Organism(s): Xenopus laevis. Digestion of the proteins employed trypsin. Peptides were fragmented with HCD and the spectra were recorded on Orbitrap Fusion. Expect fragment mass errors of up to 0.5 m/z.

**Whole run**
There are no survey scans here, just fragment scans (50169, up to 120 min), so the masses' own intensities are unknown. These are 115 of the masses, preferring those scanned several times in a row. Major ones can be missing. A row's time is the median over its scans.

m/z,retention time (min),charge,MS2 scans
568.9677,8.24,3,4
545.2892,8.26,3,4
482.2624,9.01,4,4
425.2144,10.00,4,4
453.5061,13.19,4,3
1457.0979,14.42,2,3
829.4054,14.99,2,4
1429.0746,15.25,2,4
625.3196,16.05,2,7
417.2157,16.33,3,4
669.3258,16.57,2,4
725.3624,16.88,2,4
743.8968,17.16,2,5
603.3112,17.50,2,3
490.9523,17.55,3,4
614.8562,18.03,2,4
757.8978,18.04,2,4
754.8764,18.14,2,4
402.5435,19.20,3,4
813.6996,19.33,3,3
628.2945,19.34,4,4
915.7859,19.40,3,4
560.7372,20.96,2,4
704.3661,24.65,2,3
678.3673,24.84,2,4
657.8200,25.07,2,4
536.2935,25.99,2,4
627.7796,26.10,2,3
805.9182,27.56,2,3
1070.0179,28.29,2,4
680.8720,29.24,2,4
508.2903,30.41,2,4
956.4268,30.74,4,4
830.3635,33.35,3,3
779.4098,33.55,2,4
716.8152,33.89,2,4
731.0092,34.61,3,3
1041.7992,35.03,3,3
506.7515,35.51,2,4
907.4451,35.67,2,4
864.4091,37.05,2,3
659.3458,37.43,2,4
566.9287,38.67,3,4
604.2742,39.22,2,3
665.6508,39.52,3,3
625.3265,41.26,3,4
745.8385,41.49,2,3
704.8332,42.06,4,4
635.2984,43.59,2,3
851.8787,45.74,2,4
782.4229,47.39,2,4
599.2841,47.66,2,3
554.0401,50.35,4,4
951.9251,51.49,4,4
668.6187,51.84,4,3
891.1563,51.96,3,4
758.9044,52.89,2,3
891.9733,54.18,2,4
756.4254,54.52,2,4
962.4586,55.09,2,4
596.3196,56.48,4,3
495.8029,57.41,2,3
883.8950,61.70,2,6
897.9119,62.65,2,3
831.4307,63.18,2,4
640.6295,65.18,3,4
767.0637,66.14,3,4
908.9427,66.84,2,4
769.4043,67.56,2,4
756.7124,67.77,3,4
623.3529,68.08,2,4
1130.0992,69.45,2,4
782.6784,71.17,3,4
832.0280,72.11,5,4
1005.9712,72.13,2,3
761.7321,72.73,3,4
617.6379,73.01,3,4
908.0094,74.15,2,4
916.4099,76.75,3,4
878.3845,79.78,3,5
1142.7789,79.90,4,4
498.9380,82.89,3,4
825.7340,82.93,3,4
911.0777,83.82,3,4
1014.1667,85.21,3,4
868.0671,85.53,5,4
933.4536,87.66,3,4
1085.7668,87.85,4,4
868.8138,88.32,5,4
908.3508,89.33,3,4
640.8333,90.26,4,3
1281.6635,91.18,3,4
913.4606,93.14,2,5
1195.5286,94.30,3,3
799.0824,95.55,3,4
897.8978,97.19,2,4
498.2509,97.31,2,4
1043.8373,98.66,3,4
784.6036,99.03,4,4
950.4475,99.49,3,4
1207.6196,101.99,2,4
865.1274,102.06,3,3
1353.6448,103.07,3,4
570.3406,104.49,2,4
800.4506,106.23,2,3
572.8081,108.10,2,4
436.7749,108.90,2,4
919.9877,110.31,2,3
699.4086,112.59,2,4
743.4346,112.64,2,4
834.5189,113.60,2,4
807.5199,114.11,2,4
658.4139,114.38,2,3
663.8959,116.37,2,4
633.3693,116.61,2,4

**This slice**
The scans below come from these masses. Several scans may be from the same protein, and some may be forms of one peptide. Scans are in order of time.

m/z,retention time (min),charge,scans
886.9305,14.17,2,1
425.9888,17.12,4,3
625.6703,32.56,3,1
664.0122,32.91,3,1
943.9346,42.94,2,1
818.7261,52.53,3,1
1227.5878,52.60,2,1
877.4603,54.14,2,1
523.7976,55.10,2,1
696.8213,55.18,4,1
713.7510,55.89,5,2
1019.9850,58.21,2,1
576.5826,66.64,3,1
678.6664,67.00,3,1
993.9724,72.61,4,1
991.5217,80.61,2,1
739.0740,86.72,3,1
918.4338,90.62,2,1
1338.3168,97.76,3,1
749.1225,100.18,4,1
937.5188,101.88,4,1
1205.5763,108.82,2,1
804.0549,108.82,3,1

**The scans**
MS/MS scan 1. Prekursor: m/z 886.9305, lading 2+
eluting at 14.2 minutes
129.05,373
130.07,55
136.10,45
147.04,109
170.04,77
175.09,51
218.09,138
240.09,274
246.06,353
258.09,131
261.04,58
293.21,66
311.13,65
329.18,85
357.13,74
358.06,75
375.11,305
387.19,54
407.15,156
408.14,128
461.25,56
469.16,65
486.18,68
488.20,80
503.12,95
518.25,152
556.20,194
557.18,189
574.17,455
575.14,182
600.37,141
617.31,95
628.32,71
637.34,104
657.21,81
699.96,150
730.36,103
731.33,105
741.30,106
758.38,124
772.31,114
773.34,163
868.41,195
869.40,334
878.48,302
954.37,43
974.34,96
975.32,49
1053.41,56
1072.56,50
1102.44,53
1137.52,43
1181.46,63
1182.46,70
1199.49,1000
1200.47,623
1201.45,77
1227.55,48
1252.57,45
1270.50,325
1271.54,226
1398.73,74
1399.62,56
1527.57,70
Rank 1: NMEKAPQNENVGSQVK (prob. 0.98)
Interpreted peaks: y1-H2O = 129.05 | y1 = 147.04 | a2 = 218.09 | y2 = 246.06 | b3-NH3 = 358.06 | b3 = 375.11 | y4 = 461.25 | b4-NH3 = 486.18 | y9 2+ = 488.20 | b4 = 503.12 | y5 = 518.25 | b5-H2O = 556.20 | b5 = 574.17 | b5 isotope = 575.14 | y11 2+ = 600.37 | y6 = 617.31 | b11 2+ = 628.32 | b12 2+ = 657.21 | y13 2+ = 699.96 | y7 = 731.33 | y9 = 974.34 | y9 isotope = 975.32 | y10 = 1102.44 | y11-H2O = 1181.46 | y11-NH3 = 1182.46 | y11 = 1199.49 | y11 isotope = 1200.47 | a11 = 1227.55 | y12-H2O = 1252.57 | y12 = 1270.50 | y12 isotope = 1271.54 | y13 = 1398.73 | b14 = 1527.57

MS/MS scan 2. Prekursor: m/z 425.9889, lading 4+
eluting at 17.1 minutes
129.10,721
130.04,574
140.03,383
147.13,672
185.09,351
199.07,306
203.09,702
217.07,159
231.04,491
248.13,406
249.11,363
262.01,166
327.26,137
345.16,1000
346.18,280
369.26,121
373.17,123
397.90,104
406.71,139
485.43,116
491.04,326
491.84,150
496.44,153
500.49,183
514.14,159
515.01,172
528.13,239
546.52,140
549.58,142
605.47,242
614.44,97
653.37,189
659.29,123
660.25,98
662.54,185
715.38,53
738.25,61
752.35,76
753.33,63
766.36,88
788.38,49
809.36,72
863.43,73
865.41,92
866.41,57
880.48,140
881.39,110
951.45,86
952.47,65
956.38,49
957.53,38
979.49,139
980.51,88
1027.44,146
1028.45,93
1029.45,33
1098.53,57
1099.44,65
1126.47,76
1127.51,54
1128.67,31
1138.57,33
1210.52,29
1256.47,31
Rank 1: TEFNLRKPEAAVPTK (prob. 0.99)
Interpreted peaks: y1-H2O = 129.10 | y1 = 147.13 | a2 = 203.09 | b2 = 231.04 | y2 = 248.13 | y3-H2O = 327.26 | y3 = 345.16 | y8-H2O 2+ or y11-H2O 3+ = 397.90 | y8 2+ = 406.71 | y13 3+ = 491.04 | y11 2+ = 605.47 | y12-H2O 2+ = 653.37 | y12 2+ = 662.54 | y7 = 715.38 | b9-NH3 = 1098.53

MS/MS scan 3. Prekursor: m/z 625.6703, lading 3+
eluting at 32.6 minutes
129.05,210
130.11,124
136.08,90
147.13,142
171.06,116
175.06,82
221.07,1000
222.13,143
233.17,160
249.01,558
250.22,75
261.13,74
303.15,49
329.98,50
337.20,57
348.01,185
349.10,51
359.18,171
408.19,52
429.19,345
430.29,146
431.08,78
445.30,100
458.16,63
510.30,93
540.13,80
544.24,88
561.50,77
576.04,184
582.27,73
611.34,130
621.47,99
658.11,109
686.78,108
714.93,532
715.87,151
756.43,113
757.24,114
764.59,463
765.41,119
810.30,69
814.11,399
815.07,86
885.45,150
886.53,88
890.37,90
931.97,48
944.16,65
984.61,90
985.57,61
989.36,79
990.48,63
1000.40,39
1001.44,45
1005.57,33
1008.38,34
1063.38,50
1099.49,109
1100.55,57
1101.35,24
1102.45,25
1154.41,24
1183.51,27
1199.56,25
Rank 1: TFVVGGNTDVKVTQPGQK (prob. 0.99)
Interpreted peaks: y1-H2O = 129.05 | y1 = 147.13 | a2 = 221.07 | b2 = 249.01 | b3 = 348.01 | y4 = 429.19 | y5-NH3 = 540.13 | y6 or y12 2+ = 658.11 | y13 2+ = 686.78 | y14 2+ = 714.93 | y7 = 757.24 | y15 2+ = 764.59 | y16 2+ = 814.11 | y8 = 885.45 | y8 isotope = 886.53 | y9 = 984.61 | y9 isotope = 985.57 | y10 = 1099.49 | y11-NH3 = 1183.51 | b12-H2O = 1199.56

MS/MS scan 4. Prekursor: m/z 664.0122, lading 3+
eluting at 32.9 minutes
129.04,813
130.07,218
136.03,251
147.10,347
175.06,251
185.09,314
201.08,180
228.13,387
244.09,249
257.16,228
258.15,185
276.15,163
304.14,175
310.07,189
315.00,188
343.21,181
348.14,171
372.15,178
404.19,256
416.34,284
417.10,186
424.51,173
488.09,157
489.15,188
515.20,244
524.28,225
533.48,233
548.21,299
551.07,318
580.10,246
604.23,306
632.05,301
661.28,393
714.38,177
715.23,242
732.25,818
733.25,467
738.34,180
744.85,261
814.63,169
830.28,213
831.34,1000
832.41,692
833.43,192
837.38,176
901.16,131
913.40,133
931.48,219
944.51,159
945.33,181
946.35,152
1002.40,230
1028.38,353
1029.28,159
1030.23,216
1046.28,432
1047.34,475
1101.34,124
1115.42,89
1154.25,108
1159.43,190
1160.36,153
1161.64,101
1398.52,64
Rank 1: KQVNNMDDTIVALNMRK (prob. 0.99)
Interpreted peaks: y1-H2O or b2 2+ = 129.04 | y1 = 147.10 | b2 = 257.16 | y7 2+ = 416.34 | y4 = 548.21 | b10 2+ = 580.10 | y5 = 661.28 | y6-H2O = 714.38 | b6 = 715.23 | y6 = 732.25 | y6 isotope = 733.25 | b7 = 830.28 | y7 = 831.34 | y7 isotope = 832.41 | b16-H2O 2+ = 913.40 | y16 2+ = 931.48 | y8 = 944.51 | b8 = 945.33 | b9-H2O = 1028.38 | b9-H2O isotope = 1029.28 | b9 = 1046.28 | b10 = 1159.43 | b10 isotope = 1160.36

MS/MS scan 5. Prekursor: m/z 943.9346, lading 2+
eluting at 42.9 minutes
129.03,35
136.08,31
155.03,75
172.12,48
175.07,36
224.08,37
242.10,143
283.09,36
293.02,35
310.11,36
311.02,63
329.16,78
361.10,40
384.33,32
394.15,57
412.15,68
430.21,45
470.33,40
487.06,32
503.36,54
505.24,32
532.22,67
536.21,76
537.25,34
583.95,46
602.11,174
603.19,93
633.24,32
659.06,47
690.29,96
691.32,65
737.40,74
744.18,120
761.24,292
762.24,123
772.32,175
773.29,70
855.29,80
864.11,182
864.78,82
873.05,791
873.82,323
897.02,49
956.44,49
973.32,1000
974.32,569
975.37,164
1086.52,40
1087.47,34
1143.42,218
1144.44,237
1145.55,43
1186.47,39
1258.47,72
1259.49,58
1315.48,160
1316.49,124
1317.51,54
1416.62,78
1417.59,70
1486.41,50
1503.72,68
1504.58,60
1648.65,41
Rank 1: AAPGSSTGDGLPDAGTGNWR (prob. 0.99)
Interpreted peaks: y1 = 175.07 | y2 = 361.10 | y4 = 532.22 | y5 = 633.24 | y6 = 690.29 | b9 = 744.18 | y7 = 761.24 | y7 isotope = 762.24 | y18 2+ = 873.05 | y9 = 973.32 | y9 isotope = 974.32 | y10 = 1086.52 | y10 isotope = 1087.47 | y11 = 1143.42 | y12 = 1258.47 | y12 isotope = 1259.49 | y13 = 1315.48 | y13 isotope = 1316.49 | y14 = 1416.62 | y14 isotope = 1417.59

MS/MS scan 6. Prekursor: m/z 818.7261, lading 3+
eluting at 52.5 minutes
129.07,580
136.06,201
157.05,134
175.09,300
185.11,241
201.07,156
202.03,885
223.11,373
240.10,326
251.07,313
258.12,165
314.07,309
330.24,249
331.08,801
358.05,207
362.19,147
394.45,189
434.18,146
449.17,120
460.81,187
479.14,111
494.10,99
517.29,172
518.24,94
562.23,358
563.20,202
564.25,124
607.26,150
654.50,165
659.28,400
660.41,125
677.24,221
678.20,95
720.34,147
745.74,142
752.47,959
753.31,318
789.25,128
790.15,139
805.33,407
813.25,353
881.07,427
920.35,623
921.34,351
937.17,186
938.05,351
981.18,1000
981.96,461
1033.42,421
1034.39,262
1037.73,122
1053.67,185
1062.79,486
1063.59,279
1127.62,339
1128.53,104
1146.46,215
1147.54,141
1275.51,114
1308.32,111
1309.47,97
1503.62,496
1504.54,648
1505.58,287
Rank 1: SNEYSIEKPMEILDQDKQMR (prob. 0.99)
Interpreted peaks: immonium Y = 136.06 | y1-H2O = 157.05 | y1 = 175.09 | b2 = 202.03 | b3-NH3 = 314.07 | b3 = 331.08 | y3 = 434.18 | y7 2+ = 460.81 | b4 = 494.10 | y8 2+ = 517.29 | y4 = 562.23 | y16 3+ or b11 2+ = 654.50 | y5-H2O = 659.28 | y5-H2O isotope = 660.41 | y5 = 677.24 | y5 isotope = 678.20 | y12 2+ = 752.47 | y6 = 805.33 | y14 2+ = 881.07 | y7 = 920.35 | y7 isotope = 921.34 | y16 2+ = 981.18 | y8 = 1033.42 | y8 isotope = 1034.39 | y17-H2O 2+ = 1053.67 | y17 2+ = 1062.79 | y9 = 1146.46 | y9 isotope = 1147.54 | y10 = 1275.51 | y12 = 1503.62

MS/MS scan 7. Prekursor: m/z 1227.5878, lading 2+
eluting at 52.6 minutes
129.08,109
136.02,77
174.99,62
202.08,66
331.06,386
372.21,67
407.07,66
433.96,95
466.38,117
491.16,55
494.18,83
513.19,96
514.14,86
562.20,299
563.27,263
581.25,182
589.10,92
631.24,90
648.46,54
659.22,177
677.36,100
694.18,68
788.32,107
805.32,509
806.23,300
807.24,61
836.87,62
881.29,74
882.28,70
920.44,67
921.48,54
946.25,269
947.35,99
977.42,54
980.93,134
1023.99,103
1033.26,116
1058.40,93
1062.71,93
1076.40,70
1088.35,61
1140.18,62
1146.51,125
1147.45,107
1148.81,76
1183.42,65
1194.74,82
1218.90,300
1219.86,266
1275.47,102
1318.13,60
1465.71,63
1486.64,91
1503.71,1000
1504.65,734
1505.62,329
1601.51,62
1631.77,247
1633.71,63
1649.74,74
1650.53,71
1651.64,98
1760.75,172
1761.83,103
Same neutral mass as scan 6, in a different charge state and at about the same time. The peaks in common include that scan's y6, y7, y8, y9, y10, y12, y16 2+ and y17 2+.
Rank 1: SNEYSIEKPMEILDQDKQMR (prob. 0.99)
Interpreted peaks: immonium Y = 136.02 | y1 = 174.99 | b2 = 202.08 | b3 = 331.06 | y3 = 433.96 | b4 = 494.18 | y4 = 562.20 | b5 = 581.25 | y5-H2O = 659.22 | y5 = 677.36 | b6 = 694.18 | y6-NH3 = 788.32 | y6 = 805.32 | y7 = 920.44 | y16 2+ = 980.93 | y8 = 1033.26 | y17 2+ = 1062.71 | y9 = 1146.51 | y9 isotope = 1147.45 | parent-H2O 2+ = 1218.90 | y10 = 1275.47 | y12-NH3 = 1486.64 | y12 = 1503.71 | y12 isotope = 1504.65 | y13 = 1631.77 | b14 = 1649.74 | y14 = 1760.75 | y14 isotope = 1761.83

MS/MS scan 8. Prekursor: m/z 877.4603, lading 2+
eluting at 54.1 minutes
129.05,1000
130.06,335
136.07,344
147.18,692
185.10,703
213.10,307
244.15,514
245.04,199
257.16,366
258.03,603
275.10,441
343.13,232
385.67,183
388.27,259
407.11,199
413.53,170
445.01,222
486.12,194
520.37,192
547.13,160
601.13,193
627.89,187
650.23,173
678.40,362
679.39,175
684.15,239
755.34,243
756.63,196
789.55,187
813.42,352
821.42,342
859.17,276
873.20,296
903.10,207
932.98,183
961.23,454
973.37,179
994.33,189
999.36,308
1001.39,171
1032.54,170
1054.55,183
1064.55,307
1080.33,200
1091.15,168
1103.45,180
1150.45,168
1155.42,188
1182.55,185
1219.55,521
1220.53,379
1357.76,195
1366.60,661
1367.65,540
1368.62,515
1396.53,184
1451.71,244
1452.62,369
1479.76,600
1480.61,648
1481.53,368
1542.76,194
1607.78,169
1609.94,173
Rank 1: IVADSIRDEYGFLQK (prob. 0.99)
Interpreted peaks: y1-H2O = 129.05 | immonium Y = 136.07 | y1 = 147.18 | a2 = 185.10 | b2 = 213.10 | y2-H2O = 257.16 | y2 = 275.10 | y3 = 388.27 | b5 = 486.12 | y11 2+ = 678.40 | y6 or b7 = 755.34 | y8 = 999.36 | y9 = 1155.42 | b11 = 1219.55 | b11 isotope = 1220.53 | b12 = 1366.60 | b12 isotope = 1367.65 | a13 = 1451.71 | b13 = 1479.76 | b13 isotope = 1480.61 | b14 = 1607.78

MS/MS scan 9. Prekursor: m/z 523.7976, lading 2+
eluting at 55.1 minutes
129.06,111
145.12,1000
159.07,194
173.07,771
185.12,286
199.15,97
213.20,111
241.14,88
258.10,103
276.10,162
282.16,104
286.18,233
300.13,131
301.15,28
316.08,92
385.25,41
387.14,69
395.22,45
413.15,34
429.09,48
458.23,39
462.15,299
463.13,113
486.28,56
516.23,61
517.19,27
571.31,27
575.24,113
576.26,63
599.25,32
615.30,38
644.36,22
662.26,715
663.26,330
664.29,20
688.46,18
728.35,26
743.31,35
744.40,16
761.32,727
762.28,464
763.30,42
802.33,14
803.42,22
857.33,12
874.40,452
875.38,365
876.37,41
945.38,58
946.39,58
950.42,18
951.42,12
Rank 1: TAIVSLWEK (prob. 0.99)
Interpreted peaks: y1-H2O = 129.06 | a2 = 145.12 | immonium W = 159.07 | b2 = 173.07 | a3 or y2-H2O = 258.10 | y2 = 276.10 | b3 = 286.18 | b4 = 385.25 | y3 = 462.15 | y3 isotope = 463.13 | y4 = 575.24 | y5-H2O = 644.36 | y5 = 662.26 | y5 isotope = 663.26 | y6-H2O = 743.31 | y6 = 761.32 | y6 isotope = 762.28 | y7 = 874.40 | y8 = 945.38

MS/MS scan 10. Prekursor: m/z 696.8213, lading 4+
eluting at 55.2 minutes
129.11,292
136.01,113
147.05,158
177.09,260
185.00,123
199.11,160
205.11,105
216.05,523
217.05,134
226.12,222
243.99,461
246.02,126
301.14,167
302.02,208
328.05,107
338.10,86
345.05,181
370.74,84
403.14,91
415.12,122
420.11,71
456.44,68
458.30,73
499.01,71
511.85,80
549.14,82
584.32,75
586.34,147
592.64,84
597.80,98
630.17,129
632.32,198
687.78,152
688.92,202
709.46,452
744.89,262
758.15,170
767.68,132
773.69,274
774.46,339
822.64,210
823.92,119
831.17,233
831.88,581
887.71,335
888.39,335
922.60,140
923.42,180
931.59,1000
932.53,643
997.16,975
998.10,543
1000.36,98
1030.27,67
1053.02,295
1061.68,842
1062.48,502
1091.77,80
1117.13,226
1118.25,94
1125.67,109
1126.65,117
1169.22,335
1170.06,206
Rank 1: NEGFSQEMSLDEWRSLQDQNRSK (prob. 0.99)
Interpreted peaks: y1-H2O = 129.11 | y1 = 147.05 | a2 = 216.05 | b2-H2O = 226.12 | b2 = 243.99 | b3 = 301.14 | a4 = 420.11 | y14 3+ = 592.64 | y5 = 632.32 | y11 2+ = 709.46 | y13 2+ = 831.88 | y14 2+ = 887.71 | y15-H2O 2+ = 922.60 | b8 = 923.42 | y15 2+ = 931.59 | y16 2+ = 997.16 | y17 2+ = 1061.68 | y18 2+ = 1125.67 | y19 2+ = 1169.22

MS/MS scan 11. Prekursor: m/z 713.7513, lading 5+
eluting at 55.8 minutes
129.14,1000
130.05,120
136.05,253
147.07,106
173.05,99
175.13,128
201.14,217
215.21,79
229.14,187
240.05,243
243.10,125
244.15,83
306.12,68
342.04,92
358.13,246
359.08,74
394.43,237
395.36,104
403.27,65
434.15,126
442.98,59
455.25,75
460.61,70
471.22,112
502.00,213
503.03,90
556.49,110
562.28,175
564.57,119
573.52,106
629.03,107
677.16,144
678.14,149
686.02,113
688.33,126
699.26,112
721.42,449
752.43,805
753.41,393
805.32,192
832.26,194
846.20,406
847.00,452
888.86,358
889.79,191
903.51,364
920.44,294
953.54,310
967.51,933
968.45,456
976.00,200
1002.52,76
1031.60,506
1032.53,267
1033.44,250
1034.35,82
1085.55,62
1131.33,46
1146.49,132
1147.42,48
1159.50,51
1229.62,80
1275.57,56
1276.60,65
Relative to scan 7, this peptide measures about 1110.56 Da heavier. The peaks in common include scan 7's y1, y3, y4, y5, y6, y7, y9 and y10.
Rank 1: EVRPNIMDRSNEYSIEKPMEILDQDKQMR (prob. 0.99)
Interpreted peaks: immonium Y = 136.05 | y1 = 175.13 | a2 = 201.14 | b2 = 229.14 | y2 = 306.12 | y6 2+ = 403.27 | y3 = 434.15 | y7 2+ = 460.61 | b9 2+ = 556.49 | y4 = 562.28 | y5 = 677.16 | b17 3+ = 688.33 | b12 2+ = 721.42 | y12 2+ = 752.43 | y6 = 805.32 | b14 2+ = 846.20 | y7 = 920.44 | b16 2+ = 967.51 | b17 2+ = 1031.60 | y9 = 1146.49 | y9 isotope = 1147.42 | y10 = 1275.57

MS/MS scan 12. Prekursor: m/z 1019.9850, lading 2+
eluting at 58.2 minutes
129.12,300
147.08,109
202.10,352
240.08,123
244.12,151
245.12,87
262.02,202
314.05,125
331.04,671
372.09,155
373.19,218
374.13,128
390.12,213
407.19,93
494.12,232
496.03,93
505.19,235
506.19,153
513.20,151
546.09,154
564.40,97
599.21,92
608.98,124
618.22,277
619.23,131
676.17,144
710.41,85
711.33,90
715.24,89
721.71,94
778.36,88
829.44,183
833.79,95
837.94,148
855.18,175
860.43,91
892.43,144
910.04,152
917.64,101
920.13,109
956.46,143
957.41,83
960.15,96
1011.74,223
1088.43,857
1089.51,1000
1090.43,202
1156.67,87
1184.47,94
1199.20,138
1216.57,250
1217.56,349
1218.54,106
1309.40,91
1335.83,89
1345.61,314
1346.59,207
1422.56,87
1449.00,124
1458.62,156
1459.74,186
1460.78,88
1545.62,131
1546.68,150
Against scan 6, the neutral mass is about 415.20 Da lighter. Shared peaks include scan 6's b2, b3 and b4. Moved by the same mass: scan 6's y4 to 147.08 (y1 here), y5 to 262.02 (y2 here), y6 to 390.12 (y3 here), y7 to 505.19 (y4 here), y8 to 618.22 (y5 here).
Rank 1: SNEYSIEKPMEILDQDK (prob. 0.99)
Interpreted peaks: y1-H2O = 129.12 | y1 = 147.08 | b2 = 202.10 | y2 = 262.02 | b3-NH3 = 314.05 | b3 = 331.04 | y3-H2O = 372.09 | y3-NH3 = 373.19 | y3 = 390.12 | b4 = 494.12 | y4 = 505.19 | y10 2+ = 608.98 | y5 = 618.22 | y5 isotope = 619.23 | b6-H2O = 676.17 | b12 2+ = 711.33 | y7 = 860.43 | y9 = 1088.43 | y10 = 1216.57 | y11 = 1345.61 | y11 isotope = 1346.59 | y12 = 1458.62 | y13 = 1545.62 | y13 isotope = 1546.68

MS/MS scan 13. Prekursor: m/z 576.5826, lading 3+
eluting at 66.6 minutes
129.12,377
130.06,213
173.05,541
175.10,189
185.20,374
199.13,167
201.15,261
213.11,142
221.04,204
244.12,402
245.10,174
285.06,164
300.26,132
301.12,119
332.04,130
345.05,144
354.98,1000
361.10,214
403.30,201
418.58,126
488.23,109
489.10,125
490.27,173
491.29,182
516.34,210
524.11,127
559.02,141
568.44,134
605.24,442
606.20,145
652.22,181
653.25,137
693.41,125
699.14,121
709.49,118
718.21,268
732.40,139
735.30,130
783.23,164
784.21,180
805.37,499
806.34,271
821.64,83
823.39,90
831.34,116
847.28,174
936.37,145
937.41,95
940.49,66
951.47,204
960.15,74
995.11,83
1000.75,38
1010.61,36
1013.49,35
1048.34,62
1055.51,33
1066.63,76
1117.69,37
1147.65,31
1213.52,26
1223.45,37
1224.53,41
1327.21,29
Rank 1: NEGFSQEMSLDEWR (prob. 0.99)
Interpreted peaks: y1 = 175.10 | b2 = 244.12 | y2 = 361.10 | y6 2+ = 403.30 | y3 = 490.27 | y4 = 605.24 | y4 isotope = 606.20 | y5 = 718.21 | y6 = 805.37 | y6 isotope = 806.34 | y7 = 936.37 | y7 isotope = 937.41 | y8-NH3 = 1048.34

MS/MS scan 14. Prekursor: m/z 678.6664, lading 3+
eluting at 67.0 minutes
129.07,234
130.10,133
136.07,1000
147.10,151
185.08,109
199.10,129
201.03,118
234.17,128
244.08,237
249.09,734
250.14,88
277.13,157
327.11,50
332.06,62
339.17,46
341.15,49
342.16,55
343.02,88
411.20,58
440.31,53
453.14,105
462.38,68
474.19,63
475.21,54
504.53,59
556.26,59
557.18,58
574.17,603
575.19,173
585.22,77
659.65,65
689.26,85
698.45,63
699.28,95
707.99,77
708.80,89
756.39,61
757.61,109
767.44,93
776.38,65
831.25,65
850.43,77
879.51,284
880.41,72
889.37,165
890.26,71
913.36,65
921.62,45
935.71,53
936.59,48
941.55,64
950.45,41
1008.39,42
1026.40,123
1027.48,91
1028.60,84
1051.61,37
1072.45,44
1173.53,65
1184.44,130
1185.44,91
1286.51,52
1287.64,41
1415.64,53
Rank 1: YLNEVELFHSIDPNESK (prob. 0.99)
Interpreted peaks: y1-H2O = 129.07 | immonium Y = 136.07 | y1 = 147.10 | y2 = 234.17 | a2 = 249.09 | b2 = 277.13 | y9 3+ = 343.02 | y5-H2O = 556.26 | y5 = 574.17 | y5 isotope = 575.19 | y6 = 689.26 | y12-H2O 2+ = 699.28 | y12 2+ = 708.80 | y13 2+ = 757.61 | y15 2+ = 879.51 | y8 = 889.37 | y8 isotope = 890.26 | b8 = 1008.39 | y9 = 1026.40 | y9 isotope = 1027.48 | y10 = 1173.53 | y11 = 1286.51 | y11 isotope = 1287.64 | y12 = 1415.64

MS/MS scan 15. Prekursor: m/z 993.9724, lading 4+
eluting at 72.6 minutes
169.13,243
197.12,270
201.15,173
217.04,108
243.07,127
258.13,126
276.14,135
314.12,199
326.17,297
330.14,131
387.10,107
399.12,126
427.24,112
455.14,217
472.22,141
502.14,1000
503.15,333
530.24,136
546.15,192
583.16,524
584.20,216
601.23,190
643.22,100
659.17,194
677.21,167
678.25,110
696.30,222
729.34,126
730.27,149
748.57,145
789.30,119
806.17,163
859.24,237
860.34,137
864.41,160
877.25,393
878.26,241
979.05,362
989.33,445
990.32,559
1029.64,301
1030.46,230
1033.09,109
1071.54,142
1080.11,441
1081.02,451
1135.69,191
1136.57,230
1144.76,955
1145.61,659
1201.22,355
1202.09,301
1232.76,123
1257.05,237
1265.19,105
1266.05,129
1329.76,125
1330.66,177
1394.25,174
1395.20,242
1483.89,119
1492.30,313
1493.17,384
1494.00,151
Rank 1: EAFSEIEAIPVEEQIETTETTEATEEEHAKVPEEK (prob. 0.99)
Interpreted peaks: b2 = 201.15 | y2-H2O = 258.13 | y2 = 276.14 | y3-H2O = 387.10 | y4 = 502.14 | y4 isotope = 503.15 | b5-H2O = 546.15 | y5 = 601.23 | b6-H2O = 659.17 | b6 = 677.21 | y6 = 729.34 | b7 = 806.17 | b8-H2O = 859.24 | b8-H2O isotope = 860.34 | b8 = 877.25 | b8 isotope = 878.26 | y17 2+ = 979.05 | parent-H2O 4+ = 989.33 | b9 = 990.32 | y18 2+ = 1029.64 | y27 3+ = 1033.09 | y19 2+ = 1080.11 | y20 2+ = 1144.76 | y21 2+ = 1201.22 | y22 2+ = 1265.19 | y23 2+ = 1329.76 | y24 2+ = 1394.25 | y26 2+ = 1492.30

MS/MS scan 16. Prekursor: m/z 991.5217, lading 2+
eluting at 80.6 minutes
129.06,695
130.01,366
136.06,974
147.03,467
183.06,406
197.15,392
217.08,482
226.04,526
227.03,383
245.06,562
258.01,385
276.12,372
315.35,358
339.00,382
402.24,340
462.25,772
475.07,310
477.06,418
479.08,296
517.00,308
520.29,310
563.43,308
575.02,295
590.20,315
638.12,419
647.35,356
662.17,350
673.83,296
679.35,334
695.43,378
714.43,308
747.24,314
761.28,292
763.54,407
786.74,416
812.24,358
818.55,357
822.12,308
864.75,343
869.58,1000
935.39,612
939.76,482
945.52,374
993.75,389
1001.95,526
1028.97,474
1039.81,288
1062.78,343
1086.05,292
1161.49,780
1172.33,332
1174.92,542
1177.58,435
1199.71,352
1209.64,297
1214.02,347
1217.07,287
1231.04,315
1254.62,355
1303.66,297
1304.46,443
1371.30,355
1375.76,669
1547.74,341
Relative to scan 9, the neutral mass is about 935.45 Da heavier. Shared peaks include scan 9's y2, y3, y4, y5, y6 and y8.
Rank 1: MIFSEAEKTAIVSLWEK (prob. 0.99)
Interpreted peaks: y1-H2O = 129.06 | y1 = 147.03 | a2 = 217.08 | b2 = 245.06 | y2 = 276.12 | y3 = 462.25 | b4 = 479.08 | y4 = 575.02 | b5-H2O = 590.20 | y5 = 662.17 | b6 = 679.35 | y6 = 761.28 | y15 2+ = 869.58 | y8 = 945.52 | y10 = 1174.92 | y11 = 1303.66

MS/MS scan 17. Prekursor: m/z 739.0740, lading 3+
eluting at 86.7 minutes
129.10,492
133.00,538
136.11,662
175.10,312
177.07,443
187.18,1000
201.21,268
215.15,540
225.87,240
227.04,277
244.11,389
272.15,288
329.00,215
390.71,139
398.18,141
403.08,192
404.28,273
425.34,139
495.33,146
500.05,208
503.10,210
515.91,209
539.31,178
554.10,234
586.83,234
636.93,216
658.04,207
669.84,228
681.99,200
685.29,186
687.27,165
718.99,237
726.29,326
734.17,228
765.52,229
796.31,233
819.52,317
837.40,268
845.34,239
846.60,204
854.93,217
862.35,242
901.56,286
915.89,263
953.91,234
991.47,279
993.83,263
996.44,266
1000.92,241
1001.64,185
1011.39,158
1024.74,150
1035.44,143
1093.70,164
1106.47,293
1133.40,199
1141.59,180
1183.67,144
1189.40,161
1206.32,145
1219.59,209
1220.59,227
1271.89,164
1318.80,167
Rank 1: TLGIGTPEKVLDELSLESVSK (prob. 0.99)
Interpreted peaks: y1-H2O = 129.10 | a2 = 187.18 | b2 = 215.15 | a3 = 244.11 | b3 = 272.15 | y4-NH3 = 403.08 | y10 2+ = 554.10 | b14 2+ = 734.17 | y15 2+ = 837.40 | y8-NH3 = 845.34 | y8 = 862.35 | y17 2+ = 915.89 | y9 = 991.47 | b10 = 996.44 | y19 2+ = 1000.92 | b20 2+ = 1035.44 | y10 = 1106.47 | y11 = 1219.59 | y12 = 1318.80

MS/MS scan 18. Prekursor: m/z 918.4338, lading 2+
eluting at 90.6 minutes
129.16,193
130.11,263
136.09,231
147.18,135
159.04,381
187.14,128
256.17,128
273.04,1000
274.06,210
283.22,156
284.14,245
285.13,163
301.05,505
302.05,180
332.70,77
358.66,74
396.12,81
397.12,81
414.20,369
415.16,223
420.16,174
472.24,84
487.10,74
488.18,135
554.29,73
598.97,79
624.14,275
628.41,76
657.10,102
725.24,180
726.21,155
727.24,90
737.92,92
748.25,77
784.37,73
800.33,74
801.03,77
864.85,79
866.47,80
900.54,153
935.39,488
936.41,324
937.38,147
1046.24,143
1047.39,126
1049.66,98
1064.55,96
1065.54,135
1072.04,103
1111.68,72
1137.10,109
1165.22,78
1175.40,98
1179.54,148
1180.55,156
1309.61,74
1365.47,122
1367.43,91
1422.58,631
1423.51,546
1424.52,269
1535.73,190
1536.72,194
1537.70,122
Rank 1: NWLGGEDEPLTGFSWK (prob. 0.99)
Interpreted peaks: y1-NH3 = 130.11 | y1 = 147.18 | immonium W = 159.04 | a2 = 273.04 | b2-NH3 = 284.14 | b2 = 301.05 | b3-H2O = 396.12 | b3 = 414.20 | y3 = 420.16 | y5 = 624.14 | b6 = 657.10 | y6 = 725.24 | y8 = 935.39 | y8 isotope = 936.41 | y9 = 1064.55 | y10 = 1179.54 | y12 = 1365.47 | y13 = 1422.58 | y13 isotope = 1423.51 | y14 = 1535.73 | y14 isotope = 1536.72

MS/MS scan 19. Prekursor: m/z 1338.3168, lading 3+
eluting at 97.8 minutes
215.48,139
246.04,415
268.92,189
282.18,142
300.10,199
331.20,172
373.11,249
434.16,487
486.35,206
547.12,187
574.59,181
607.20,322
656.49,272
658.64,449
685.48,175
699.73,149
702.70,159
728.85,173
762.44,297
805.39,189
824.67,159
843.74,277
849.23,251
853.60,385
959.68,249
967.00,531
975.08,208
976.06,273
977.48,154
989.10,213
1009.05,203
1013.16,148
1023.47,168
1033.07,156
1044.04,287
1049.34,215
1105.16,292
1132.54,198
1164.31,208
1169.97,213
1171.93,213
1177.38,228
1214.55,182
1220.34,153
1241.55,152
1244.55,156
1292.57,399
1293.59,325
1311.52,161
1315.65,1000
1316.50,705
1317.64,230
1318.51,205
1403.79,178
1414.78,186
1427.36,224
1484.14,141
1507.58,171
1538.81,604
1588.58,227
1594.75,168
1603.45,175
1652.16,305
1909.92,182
Rank 1: MNPYPVPEHLDNVPTTSGIPYGMSVPLDESNLIADTK isolated at M+1 (prob. 0.65); MNPYPVPEHLDN[+0.9840]VPTTSGIPYGMSVPLDESNLIADTK (prob. 0.25)
Interpreted peaks (top candidate): b2 = 246.04 | y4 = 434.16 | y12 2+ = 658.64 | y24-H2O 2+ = 1244.55 | y12 = 1315.65 | y12 isotope = 1316.50 | y13 = 1414.78

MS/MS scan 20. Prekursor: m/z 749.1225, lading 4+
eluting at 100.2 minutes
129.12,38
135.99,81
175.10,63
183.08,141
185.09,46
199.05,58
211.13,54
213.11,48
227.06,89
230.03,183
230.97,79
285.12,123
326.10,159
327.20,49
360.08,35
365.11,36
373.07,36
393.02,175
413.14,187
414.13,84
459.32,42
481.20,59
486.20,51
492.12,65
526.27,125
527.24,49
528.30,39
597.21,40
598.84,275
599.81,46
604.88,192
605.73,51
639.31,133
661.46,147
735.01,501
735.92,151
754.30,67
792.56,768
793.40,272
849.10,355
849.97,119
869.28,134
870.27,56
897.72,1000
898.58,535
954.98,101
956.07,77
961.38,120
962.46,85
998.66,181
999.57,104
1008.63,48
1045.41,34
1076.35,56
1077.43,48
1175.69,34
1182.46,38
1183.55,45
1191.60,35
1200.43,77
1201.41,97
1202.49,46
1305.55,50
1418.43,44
Rank 1: FHQLLDDESDPLDFLYQSGVELTRR (prob. 0.99)
Interpreted peaks: immonium Y = 135.99 | y1 = 175.10 | b2 = 285.12 | b3 = 413.14 | y8 2+ = 459.32 | b4 = 526.27 | y15 3+ = 598.84 | y10 2+ = 604.88 | b5 = 639.31 | y11 2+ = 661.46 | y12 2+ = 735.01 | y13 2+ = 792.56 | y14 2+ = 849.10 | b7 = 869.28 | b7 isotope = 870.27 | y15 2+ = 897.72 | y16 2+ = 954.98 | y17 2+ = 998.66 | y9 = 1045.41 | b10-H2O = 1182.46 | b10-NH3 = 1183.55 | y10-NH3 = 1191.60 | b10 = 1200.43

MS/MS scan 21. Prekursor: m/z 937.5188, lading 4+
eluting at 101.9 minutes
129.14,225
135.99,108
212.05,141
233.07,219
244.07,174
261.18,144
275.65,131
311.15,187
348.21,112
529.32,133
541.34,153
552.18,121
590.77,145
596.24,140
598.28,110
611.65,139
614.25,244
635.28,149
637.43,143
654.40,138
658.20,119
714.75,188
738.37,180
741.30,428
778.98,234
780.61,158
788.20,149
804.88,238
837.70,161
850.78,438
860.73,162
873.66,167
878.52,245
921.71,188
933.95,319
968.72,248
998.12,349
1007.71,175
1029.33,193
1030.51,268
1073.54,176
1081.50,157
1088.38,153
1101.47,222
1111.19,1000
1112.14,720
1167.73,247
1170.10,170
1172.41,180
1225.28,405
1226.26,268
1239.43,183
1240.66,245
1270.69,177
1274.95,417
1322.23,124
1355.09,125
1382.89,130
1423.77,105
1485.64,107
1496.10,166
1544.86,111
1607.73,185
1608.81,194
Rank 1: IFSPNVVNLTLVDLPGMTKVPVGDQPKDIEIQIR isolated at M+1 (prob. 0.85); none of these (prob. 0.15)
Interpreted peaks: a2 = 233.07 | b2 = 261.18 | b3 = 348.21 | y4 = 529.32 | b5-H2O = 541.34 | y5 or b6 = 658.20 | y20 3+ = 741.30 | y21 3+ = 778.98 | y25 3+ = 921.71 | y17 2+ = 968.72 | y28 3+ or b29 3+ = 1030.51 | b30 3+ = 1073.54 | y30 3+ = 1101.47 | y20 2+ or b31 3+ = 1111.19 | y21 2+ = 1167.73 | y22 2+ = 1225.28 | y23 2+ = 1274.95 | y28 2+ or b29 2+ = 1544.86 | y14 = 1607.73 | y14 isotope = 1608.81

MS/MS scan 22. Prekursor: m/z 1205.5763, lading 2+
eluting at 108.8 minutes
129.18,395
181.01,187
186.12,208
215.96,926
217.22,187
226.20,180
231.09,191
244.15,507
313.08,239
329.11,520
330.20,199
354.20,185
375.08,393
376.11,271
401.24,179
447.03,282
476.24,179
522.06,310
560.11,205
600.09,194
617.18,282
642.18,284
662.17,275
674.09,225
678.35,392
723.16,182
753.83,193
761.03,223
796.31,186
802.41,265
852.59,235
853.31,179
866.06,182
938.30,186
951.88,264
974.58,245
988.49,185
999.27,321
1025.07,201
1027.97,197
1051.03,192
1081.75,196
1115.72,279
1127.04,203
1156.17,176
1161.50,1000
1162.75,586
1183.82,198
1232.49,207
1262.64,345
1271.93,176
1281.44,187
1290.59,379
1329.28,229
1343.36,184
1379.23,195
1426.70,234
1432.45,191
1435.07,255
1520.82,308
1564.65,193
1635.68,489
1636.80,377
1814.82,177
Rank 1: SQLFDALDDDEPVLSSGVFMPK (prob. 0.99)
Interpreted peaks: y1-H2O = 129.18 | b2 = 215.96 | y2-H2O = 226.20 | y2 = 244.15 | b3 = 329.11 | y3 = 375.08 | b4 = 476.24 | y4 = 522.06 | b6 = 662.17 | y6 = 678.35 | y14 2+ = 761.03 | y8 = 852.59 | y16-H2O 2+ = 866.06 | b9-NH3 = 988.49 | y11 = 1161.50 | b11-NH3 = 1232.49 | y12 = 1290.59 | y14 = 1520.82 | y15 = 1635.68 | y15 isotope = 1636.80

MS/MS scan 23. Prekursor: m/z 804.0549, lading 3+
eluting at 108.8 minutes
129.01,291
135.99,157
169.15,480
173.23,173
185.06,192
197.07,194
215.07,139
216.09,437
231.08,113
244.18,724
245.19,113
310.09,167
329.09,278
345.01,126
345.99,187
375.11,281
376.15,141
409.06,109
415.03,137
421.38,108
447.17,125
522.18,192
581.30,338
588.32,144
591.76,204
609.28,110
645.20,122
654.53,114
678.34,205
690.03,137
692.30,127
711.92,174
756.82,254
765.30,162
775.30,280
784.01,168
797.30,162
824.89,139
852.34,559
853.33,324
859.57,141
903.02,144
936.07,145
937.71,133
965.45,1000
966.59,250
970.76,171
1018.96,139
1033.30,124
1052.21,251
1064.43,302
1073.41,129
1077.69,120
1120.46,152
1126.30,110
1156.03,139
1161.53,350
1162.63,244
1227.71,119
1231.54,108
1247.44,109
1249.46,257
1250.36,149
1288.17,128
The same neutral mass as scan 22, at another charge and at about the same time. Recurring here: scan 22's b2, b3, y2, y3, y4, y6, y8 and y11.
Rank 1: SQLFDALDDDEPVLSSGVFMPK (prob. 0.99)
Interpreted peaks: y1-H2O = 129.01 | b2 = 216.09 | y2 = 244.18 | b3 = 329.09 | y3 = 375.11 | y4 = 522.18 | y11 2+ = 581.30 | b6-NH3 = 645.20 | y6 = 678.34 | y7 = 765.30 | b7 = 775.30 | y8 = 852.34 | y8 isotope = 853.33 | b18-H2O 2+ = 936.07 | y9 = 965.45 | y9 isotope = 966.59 | y10 = 1064.43 | b10 = 1120.46 | y11 = 1161.53 | y11 isotope = 1162.63 | b11 = 1249.46 | b11 isotope = 1250.36

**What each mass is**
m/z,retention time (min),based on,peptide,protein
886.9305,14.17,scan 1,NMEKAPQNENVGSQVK,habp4.L
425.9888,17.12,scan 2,TEFNLRKPEAAVPTK,habp4.L
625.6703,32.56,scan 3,TFVVGGNTDVKVTQPGQK,habp4.L
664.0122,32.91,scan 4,KQVNNMDDTIVALNMRK,nup98l.L
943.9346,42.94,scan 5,AAPGSSTGDGLPDAGTGNWR,dnm1l.L
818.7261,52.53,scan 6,SNEYSIEKPMEILDQDKQMR,habp4.L
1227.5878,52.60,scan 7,SNEYSIEKPMEILDQDKQMR,habp4.L
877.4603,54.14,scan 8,IVADSIRDEYGFLQK,dnm1l.L
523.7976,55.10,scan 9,TAIVSLWEK,MGC82602 protein (Q6GPU5)
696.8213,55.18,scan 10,NEGFSQEMSLDEWRSLQDQNRSK,habp4.L
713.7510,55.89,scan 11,EVRPNIMDRSNEYSIEKPMEILDQDKQMR,habp4.L
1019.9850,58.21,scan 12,SNEYSIEKPMEILDQDK,habp4.L
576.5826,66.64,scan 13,NEGFSQEMSLDEWR,habp4.L
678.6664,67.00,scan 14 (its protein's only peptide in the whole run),YLNEVELFHSIDPNESK,ptges3.S (rests on one peptide)
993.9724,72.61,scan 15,EAFSEIEAIPVEEQIETTETTEATEEEHAKVPEEK,habp4.L
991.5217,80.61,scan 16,MIFSEAEKTAIVSLWEK,MGC82602 protein (Q6GPU5)
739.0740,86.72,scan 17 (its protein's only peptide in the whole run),TLGIGTPEKVLDELSLESVSK,sirt2.S (rests on one peptide)
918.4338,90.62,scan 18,NWLGGEDEPLTGFSWK,atl3.L
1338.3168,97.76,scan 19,MNPYPVPEHLDNVPTTSGIPYGMSVPLDESNLIADTK isolated at M+1 (uncertain),Homeotic protein spalt-major (A0A974H0M4)
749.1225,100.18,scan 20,FHQLLDDESDPLDFLYQSGVELTRR,habp4.L
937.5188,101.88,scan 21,IFSPNVVNLTLVDLPGMTKVPVGDQPKDIEIQIR isolated at M+1,dnm1l.L
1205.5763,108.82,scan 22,SQLFDALDDDEPVLSSGVFMPK,nup98l.L
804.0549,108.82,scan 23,SQLFDALDDDEPVLSSGVFMPK,nup98l.L

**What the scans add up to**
- Scans 1, 2, 3, 6, 7, 10, 11, 12, 13, 15 and 20: 10 peptides of Intracellular hyaluronan-binding protein 4.L (habp4.L, Q6PB22). These scans cover residues 30-54, 108-125, 130-145, 157-185 and 245-317 of its 404 residues.
- Scans 4, 22 and 23: 2 peptides of Nuclear pore complex protein Nup98-Nup96 (nup98l.L, A0A8J1MAR3). These scans cover residues 575-596 and 668-684 of its 1793 residues.
- Scans 5, 8 and 21: 3 peptides of Dynamin-1-like protein (dnm1l.L, A0A8J1MGP2). These scans cover residues 147-180, 270-284 and 570-589 of its 734 residues.
- Scans 9 and 16: 2 peptides of MGC82602 protein (MGC82602, Q6GPU5). These scans cover residues 1-17 of its 142 residues.